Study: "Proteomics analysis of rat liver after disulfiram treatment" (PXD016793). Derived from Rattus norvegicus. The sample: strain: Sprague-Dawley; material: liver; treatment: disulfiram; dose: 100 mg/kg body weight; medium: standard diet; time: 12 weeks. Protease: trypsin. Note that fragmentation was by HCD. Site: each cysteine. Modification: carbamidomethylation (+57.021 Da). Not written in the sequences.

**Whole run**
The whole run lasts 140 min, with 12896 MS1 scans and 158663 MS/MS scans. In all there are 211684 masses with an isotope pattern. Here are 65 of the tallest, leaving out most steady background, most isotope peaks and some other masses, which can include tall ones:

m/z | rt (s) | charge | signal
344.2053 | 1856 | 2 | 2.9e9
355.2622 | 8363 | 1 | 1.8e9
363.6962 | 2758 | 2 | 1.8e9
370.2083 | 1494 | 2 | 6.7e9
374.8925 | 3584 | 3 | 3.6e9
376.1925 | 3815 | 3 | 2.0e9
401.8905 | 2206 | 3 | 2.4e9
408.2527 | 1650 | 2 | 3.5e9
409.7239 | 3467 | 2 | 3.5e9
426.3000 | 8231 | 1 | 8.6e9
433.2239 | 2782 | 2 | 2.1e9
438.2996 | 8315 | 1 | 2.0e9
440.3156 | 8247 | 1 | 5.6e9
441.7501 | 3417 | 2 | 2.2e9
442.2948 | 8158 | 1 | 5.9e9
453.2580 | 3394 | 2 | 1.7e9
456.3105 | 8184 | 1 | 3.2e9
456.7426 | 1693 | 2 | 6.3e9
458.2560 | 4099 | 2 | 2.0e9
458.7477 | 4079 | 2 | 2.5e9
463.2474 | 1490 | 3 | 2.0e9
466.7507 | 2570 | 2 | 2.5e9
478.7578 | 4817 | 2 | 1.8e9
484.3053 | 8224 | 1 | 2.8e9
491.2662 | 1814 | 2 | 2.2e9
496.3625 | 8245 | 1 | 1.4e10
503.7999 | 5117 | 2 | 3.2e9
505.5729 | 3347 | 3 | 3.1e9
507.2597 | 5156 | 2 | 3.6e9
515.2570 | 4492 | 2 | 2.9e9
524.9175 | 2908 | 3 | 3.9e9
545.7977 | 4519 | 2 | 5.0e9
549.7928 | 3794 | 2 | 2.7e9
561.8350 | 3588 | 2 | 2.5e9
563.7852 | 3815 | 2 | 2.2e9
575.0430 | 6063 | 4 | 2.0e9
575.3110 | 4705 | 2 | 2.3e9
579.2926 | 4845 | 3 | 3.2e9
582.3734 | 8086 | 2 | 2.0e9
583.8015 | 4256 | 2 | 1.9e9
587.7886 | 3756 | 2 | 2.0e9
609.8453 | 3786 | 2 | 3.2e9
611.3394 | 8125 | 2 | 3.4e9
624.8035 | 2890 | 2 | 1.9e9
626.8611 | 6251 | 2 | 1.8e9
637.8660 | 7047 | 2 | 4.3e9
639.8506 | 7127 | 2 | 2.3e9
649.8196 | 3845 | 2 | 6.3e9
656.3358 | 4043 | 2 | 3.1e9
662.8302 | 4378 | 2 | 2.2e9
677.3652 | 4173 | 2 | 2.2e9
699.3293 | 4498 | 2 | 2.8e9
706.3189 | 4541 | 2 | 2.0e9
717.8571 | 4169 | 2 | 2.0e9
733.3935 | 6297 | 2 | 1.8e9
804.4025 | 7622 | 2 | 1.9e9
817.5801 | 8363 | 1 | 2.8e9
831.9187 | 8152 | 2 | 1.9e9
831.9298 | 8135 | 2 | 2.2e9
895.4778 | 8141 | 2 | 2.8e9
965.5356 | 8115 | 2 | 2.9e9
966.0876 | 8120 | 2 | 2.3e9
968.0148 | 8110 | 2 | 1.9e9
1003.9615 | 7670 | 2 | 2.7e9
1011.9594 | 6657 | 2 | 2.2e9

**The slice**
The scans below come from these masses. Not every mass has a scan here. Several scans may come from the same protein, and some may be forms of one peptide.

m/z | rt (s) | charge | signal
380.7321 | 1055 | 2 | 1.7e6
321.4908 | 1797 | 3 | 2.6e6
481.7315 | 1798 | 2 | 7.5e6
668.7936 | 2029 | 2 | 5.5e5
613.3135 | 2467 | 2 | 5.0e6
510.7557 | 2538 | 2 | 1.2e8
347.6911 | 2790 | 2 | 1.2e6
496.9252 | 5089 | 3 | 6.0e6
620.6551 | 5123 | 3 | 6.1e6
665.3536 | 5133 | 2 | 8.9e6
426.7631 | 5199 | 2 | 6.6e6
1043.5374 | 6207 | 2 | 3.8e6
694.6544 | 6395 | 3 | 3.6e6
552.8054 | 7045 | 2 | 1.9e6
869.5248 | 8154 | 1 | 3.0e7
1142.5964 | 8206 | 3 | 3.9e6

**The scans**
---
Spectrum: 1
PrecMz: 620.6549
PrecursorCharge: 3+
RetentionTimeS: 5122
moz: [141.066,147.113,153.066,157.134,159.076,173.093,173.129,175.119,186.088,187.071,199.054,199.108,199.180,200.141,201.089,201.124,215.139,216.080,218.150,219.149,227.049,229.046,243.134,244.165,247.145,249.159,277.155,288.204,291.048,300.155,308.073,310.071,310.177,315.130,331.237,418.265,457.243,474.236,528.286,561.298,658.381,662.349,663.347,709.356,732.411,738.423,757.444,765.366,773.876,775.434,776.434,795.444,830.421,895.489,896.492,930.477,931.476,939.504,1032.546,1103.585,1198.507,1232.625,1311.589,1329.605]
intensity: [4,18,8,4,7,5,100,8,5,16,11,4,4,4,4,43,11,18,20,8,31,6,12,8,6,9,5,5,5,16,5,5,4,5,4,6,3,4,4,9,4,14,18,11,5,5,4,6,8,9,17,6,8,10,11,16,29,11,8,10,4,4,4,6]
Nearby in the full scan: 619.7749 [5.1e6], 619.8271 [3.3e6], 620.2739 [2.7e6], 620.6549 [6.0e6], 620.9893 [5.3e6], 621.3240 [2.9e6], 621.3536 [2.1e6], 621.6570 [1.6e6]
Marked peaks: y1 147.113 | y2 218.150 | y3 331.237 | y4 418.265 | y8 895.489 | y9 1032.546 | y10 1103.585 | y11 1232.625 | y13^2+ 709.356 | y14^2+ 773.876 | y15^2+ 830.421 | b2 201.124 | b12 1329.605 | b14^2+ 765.366 | y2-18 200.141 | b9-18^2+ 474.236 | b12-18 1311.589 | a2 173.129 | precursor^2+ 930.477 | EG-28 internal 159.076 | EA-28 internal 173.093 | GQ internal 186.088 | EG internal 187.071 | EA internal 201.089 | LE-28 internal 215.139 | LE internal 243.134 | LEG internal 300.155 | EGQ internal 315.130
Proposed sequence: SLLEGQEAHYNSLSIAK
Chance of being right: 0.99
Alternative assignments: none
Another precursor seems to contribute: VFVTGPLPAQGR, charge 2, m/z 621.35; its peaks: y1 175.119 | b2 247.145 | y5 528.286 | y7 738.423 | y8 795.444 | y9 896.492

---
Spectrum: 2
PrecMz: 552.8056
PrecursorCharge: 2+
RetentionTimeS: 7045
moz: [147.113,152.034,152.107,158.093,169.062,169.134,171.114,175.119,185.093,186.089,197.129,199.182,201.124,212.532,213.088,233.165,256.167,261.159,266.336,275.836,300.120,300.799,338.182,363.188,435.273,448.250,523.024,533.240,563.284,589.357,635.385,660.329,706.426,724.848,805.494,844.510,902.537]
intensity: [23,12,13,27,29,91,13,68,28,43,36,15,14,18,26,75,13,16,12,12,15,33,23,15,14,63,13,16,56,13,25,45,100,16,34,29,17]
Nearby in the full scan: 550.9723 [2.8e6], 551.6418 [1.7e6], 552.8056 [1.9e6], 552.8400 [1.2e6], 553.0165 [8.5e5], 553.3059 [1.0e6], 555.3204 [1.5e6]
Marked peaks: y1 175.119 | y3 435.273 | y5 635.385 | y6 706.426 | y7 805.494 | y8 902.537 | b3 300.120 | y1-17 158.093
Proposed sequence: SDPVASLIFR
Chance of being right: 0.99
Alternative assignments: none

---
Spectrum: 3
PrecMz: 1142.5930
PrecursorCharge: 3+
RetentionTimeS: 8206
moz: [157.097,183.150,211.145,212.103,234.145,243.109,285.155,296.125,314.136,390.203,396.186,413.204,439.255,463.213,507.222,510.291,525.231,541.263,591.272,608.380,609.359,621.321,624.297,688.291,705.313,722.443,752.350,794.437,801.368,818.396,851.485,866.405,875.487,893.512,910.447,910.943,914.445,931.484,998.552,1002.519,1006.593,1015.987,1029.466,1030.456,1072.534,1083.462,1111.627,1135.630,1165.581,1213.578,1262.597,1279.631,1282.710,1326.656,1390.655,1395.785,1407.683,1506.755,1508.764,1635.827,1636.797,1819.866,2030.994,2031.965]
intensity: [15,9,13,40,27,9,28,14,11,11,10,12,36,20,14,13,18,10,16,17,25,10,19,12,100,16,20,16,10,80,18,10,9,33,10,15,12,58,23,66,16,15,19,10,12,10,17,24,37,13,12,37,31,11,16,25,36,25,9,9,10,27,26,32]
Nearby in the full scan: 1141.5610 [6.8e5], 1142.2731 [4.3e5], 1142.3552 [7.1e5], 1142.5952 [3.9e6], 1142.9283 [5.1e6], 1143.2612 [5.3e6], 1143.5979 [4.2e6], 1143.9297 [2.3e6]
Marked peaks: y2 234.145 | y4 463.213 | y5 591.272 | y6 705.313 | y7 818.396 | y8 931.484 | y9 1002.519 | y10 1165.581 | y11 1279.631 | y12 1407.683 | y13 1506.755 | y16 1819.866 | y16^2+ 910.447 | y18 2030.994 | y18^2+ 1015.987 | y19^2+ 1072.534 | b2 157.097 | b3 285.155 | b6 608.380 | b8 794.437 | b9 893.512 | b10 1006.593 | b11 1135.630 | b12 1282.710 | b13 1395.785 | y6-17 688.291 | y7-17 801.368 | y8-17 914.445 | y11-17 1262.597 | y12-17 1390.655 | b9-18 875.487 | PL-28 internal 183.150 | PL internal 211.145 | PN internal 212.103 | QN internal 243.109 | PSE-18 internal 296.125 | PSE internal 314.136 | LEF internal 390.203 | PNPS internal 396.186 | PSEV internal 413.204 | PLLD internal 439.255 | PLLDA internal 510.291 | PNPSE internal 525.231 | PSEVQ internal 541.263 | PLLDAV internal 609.359 | PNPSEV internal 624.297 | y16^2+ isotope 910.943
Proposed sequence: GVQPLLDAVLEFLPNPSEVQNYALLNQNDSK
Chance of being right: 0.99
Alternative assignments: none

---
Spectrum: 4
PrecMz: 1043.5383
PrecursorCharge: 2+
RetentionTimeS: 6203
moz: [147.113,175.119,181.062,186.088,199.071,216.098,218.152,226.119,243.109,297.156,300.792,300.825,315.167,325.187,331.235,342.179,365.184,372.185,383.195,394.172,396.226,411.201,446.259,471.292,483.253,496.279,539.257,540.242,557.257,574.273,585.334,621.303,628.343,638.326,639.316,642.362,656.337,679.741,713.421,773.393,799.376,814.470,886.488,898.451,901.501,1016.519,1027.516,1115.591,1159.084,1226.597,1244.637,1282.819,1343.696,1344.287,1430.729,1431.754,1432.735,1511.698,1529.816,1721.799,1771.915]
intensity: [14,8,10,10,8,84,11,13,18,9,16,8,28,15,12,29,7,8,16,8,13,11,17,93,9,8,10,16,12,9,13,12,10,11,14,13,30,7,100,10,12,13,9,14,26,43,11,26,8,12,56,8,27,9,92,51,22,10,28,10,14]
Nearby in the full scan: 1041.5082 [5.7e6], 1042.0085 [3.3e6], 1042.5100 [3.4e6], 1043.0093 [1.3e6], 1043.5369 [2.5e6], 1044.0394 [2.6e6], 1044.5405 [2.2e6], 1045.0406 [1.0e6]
Marked peaks: y1 147.113 | y2 218.152 | y3 331.235 | y4 446.259 | y7 713.421 | y8 814.470 | y9 901.501 | y10 1016.519 | y11 1115.591 | y12 1244.637 | y13 1343.696 | y14 1430.729 | y15 1529.816 | y18 1771.915 | b2 216.098 | b3 315.167 | b4 372.185 | b6 557.257 | b7 656.337 | b2-17 199.071 | b3-18 297.156 | b5-18 411.201 | b6-18 539.257 | b6-17 540.242 | b7-18 638.326 | b7-17 639.316 | a7 628.343 | GQ internal 186.088 | GGQ internal 243.109 | QVGG internal 342.179 | PGID internal 383.195 | PGIDL internal 496.279
Proposed sequence: SQVGGQVSVEVDSTPGIDLAK
Chance of being right: 0.99
Alternative assignments: none

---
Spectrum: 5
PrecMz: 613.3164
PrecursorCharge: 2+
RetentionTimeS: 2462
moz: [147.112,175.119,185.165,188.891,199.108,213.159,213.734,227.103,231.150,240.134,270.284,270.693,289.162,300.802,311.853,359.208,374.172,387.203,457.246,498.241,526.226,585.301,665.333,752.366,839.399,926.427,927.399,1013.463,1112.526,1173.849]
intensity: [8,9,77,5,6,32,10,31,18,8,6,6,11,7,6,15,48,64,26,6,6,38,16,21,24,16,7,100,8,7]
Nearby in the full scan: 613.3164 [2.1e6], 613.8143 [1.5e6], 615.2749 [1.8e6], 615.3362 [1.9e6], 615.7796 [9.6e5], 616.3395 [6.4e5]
Marked peaks: y1 175.119 | y3 289.162 | y7 665.333 | y8 752.366 | y9 839.399 | y10 926.427 | y11 1013.463 | y12 1112.526 | b2 213.159 | a2 185.165
Proposed sequence: IVSSSSGGYVGGR
Chance of being right: 0.90
Alternative assignments: none

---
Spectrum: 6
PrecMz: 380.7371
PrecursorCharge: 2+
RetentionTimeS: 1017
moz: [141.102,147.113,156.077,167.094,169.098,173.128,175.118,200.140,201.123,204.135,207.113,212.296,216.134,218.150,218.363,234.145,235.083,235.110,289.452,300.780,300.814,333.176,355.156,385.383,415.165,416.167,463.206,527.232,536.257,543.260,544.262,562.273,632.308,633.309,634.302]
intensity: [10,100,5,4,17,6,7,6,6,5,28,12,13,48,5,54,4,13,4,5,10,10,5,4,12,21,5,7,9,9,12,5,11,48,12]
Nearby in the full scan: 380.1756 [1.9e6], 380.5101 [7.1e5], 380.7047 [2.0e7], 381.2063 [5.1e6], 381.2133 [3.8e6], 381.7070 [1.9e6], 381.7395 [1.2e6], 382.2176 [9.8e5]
Marked peaks: nothing assigned
Proposed sequence: no reliable match

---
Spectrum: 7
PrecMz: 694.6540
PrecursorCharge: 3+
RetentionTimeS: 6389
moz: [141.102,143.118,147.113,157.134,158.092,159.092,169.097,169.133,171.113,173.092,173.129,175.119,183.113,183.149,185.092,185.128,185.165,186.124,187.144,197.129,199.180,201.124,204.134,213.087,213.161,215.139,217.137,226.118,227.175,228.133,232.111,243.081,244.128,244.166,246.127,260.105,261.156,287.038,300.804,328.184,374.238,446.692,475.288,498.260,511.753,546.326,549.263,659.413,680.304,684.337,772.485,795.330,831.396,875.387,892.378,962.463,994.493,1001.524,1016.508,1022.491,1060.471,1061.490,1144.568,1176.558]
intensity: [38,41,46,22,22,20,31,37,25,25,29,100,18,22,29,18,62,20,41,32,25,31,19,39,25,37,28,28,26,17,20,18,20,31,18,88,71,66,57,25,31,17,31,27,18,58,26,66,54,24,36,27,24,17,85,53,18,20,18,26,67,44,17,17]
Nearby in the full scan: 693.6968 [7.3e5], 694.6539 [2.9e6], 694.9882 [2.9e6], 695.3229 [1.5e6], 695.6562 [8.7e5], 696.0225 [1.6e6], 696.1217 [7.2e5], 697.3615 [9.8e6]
Marked peaks: nothing assigned
Proposed sequence: none found

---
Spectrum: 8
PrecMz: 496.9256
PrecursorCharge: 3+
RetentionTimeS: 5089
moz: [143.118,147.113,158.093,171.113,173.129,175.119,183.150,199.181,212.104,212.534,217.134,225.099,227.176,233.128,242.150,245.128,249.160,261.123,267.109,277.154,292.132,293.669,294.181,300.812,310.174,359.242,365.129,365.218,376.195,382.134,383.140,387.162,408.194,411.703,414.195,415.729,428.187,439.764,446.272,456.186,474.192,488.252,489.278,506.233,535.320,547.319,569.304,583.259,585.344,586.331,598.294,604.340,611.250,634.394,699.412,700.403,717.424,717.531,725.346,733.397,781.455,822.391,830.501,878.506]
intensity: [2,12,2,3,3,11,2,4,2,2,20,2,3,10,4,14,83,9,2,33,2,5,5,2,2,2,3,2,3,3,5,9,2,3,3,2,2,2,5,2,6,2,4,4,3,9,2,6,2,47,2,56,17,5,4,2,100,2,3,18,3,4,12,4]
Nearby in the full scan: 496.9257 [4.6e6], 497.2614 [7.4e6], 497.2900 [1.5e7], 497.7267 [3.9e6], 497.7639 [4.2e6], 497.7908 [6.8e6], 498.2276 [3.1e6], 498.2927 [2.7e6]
Marked peaks: y1 147.113 | y2 294.181 | y3 365.218 | y5 535.320 | y6 634.394 | y7 781.455 | y8 878.506 | y8^2+ 439.764 | b3 387.162 | b4 474.192 | b5 611.250 | b7^2+ 428.187 | b9^2+ 506.233 | b11^2+ 598.294 | y2-17 277.154 | b4-18 456.186 | a5 583.259
Proposed sequence: RDDSHPFVGLAFK
Chance of being right: 0.99
Alternative assignments: none

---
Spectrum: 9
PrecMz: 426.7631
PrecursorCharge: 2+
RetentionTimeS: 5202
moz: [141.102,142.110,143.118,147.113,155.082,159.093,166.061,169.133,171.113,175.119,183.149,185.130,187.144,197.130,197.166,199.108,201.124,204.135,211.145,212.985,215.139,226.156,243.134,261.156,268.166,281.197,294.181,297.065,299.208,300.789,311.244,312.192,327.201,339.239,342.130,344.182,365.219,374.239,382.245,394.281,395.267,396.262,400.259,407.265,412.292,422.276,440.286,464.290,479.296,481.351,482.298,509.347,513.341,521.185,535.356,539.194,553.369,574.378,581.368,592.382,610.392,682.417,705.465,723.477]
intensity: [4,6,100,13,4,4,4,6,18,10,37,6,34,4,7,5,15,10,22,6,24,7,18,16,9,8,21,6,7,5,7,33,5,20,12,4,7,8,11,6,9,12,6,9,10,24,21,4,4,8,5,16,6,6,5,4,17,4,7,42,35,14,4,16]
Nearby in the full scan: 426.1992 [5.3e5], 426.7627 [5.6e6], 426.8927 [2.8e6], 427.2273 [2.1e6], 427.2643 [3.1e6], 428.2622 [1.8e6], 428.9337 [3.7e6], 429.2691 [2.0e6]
Marked peaks: y1 147.113 | y2 204.135 | y4 400.259 | y5 513.341 | y6 610.392 | b2 243.134 | y4-18 382.245 | a2 215.139 | a3 312.192
Proposed sequence: IEPLVPGK
Chance of being right: 0.98
Alternative assignments: none

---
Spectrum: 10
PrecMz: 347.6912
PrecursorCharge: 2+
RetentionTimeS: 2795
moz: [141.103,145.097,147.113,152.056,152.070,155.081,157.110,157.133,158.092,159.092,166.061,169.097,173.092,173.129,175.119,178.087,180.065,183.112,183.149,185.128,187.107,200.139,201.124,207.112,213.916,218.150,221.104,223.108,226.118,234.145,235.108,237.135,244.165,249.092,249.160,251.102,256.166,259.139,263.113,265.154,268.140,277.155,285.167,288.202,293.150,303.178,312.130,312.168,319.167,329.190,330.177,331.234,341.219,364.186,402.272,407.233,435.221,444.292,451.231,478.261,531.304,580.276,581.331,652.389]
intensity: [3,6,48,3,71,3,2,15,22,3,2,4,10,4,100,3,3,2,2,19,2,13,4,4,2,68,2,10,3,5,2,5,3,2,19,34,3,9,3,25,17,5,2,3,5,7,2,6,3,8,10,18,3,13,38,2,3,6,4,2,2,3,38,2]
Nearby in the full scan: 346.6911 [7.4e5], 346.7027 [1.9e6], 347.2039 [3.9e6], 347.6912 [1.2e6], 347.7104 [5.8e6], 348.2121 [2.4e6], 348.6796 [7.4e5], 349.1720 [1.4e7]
Marked peaks: nothing assigned
Proposed sequence: unidentified

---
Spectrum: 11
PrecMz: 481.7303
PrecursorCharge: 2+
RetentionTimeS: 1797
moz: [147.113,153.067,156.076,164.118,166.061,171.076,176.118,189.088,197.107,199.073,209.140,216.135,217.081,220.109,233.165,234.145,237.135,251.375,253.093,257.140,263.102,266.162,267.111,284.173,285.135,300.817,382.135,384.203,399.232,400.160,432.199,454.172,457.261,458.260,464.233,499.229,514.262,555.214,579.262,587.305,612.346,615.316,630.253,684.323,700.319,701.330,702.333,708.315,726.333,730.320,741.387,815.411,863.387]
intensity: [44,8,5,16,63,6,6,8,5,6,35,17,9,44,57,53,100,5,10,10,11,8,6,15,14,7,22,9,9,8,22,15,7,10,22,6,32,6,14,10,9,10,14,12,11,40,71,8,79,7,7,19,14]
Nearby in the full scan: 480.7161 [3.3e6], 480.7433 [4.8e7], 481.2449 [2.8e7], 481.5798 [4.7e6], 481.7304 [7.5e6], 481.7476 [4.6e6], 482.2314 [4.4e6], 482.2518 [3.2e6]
Marked peaks: y1 147.113 | y2 234.145 | y4 464.233 | y5 579.262 | y6 726.333 | y7 863.387 | y7^2+ 432.199 | b2 237.135 | b3 384.203 | b4 499.229 | y2-18 216.135 | y6-18 708.315 | a2 209.140 | HFD internal 400.160
Proposed sequence: VHFDTESK
Chance of being right: 0.90
Alternative assignments: none

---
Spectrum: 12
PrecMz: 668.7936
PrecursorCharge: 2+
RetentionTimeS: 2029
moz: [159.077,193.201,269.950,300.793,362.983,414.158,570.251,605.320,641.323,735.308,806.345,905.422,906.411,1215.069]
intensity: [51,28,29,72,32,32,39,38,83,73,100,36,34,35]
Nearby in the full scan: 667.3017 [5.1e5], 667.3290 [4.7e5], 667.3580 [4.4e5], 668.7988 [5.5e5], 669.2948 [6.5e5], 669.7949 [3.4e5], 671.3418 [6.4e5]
Marked peaks: y6 735.308 | y7 806.345 | y8 905.422 | b2 159.077 | b5-18 414.158
Proposed sequence: TGTGDVATCDSPR
Chance of being right: 0.90
Alternative assignments: none

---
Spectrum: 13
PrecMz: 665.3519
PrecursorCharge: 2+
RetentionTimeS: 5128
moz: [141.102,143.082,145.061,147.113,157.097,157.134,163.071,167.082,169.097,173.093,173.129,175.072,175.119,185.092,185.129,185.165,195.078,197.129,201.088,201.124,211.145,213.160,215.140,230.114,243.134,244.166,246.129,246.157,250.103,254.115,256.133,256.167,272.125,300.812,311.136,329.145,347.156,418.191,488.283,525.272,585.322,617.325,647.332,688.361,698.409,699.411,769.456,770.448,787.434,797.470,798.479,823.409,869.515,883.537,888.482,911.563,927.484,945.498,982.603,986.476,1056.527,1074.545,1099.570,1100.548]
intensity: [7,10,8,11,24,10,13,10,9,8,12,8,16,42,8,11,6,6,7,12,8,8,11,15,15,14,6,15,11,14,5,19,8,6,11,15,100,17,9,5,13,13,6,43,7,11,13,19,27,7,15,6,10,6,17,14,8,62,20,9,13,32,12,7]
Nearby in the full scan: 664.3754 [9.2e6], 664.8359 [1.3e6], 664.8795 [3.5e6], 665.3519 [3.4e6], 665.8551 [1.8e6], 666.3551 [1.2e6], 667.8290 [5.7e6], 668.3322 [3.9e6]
Marked peaks: y1 175.119 | y2 246.157 | y4 488.283 | y5 617.325 | y6 688.361 | y7 787.434 | y8 888.482 | y9 945.498 | y10 1074.545 | b2 143.082 | b3 256.167 | y9-18 927.484 | y10-18 1056.527 | y11-18^2+ 585.322 | b6-18 525.272
Proposed sequence: AALEGTVAEIEAR
Chance of being right: 0.99
Alternative assignments: none

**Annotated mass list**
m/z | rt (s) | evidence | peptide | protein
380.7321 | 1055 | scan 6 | unlabelled | -
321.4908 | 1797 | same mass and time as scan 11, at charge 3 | VHFDTESK | Gfm1
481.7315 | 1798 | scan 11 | VHFDTESK | Gfm1
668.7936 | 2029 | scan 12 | TGTGDVATCDSPR | Arhgef12
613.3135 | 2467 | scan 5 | IVSSSSGGYVGGR | Krt19 (or a close relative)
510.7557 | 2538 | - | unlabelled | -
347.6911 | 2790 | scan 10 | unlabelled | -
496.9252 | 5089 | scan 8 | RDDSHPFVGLAFK | Gfm1
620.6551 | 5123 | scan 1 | SLLEGQEAHYNSLSIAK | Krt19 (or a close relative)
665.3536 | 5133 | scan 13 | AALEGTVAEIEAR | Krt19 (or a close relative)
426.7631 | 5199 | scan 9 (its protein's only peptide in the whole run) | IEPLVPGK | Hedgehog-interacting protein (A6IYH6) (rests on one peptide)
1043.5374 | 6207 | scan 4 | SQVGGQVSVEVDSTPGIDLAK | Krt19 (or a close relative)
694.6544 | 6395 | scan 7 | unlabelled | -
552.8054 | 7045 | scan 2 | SDPVASLIFR | Dysf
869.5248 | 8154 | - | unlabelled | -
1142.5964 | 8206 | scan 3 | GVQPLLDAVLEFLPNPSEVQNYALLNQNDSK | Gfm1

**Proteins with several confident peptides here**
- Scans 1, 4, 5 and 13: 4 peptides of Keratin, type I cytoskeletal 19 (Krt19, Q63279). These scans cover residues 52-64, 230-250, 321-333 and 385-401 of its 403 residues.
- Scans 3, 8 and 11: 3 peptides of Elongation factor G, mitochondrial (Gfm1, Q07803). These scans cover residues 306-336, 347-359 and 482-489 of its 751 residues.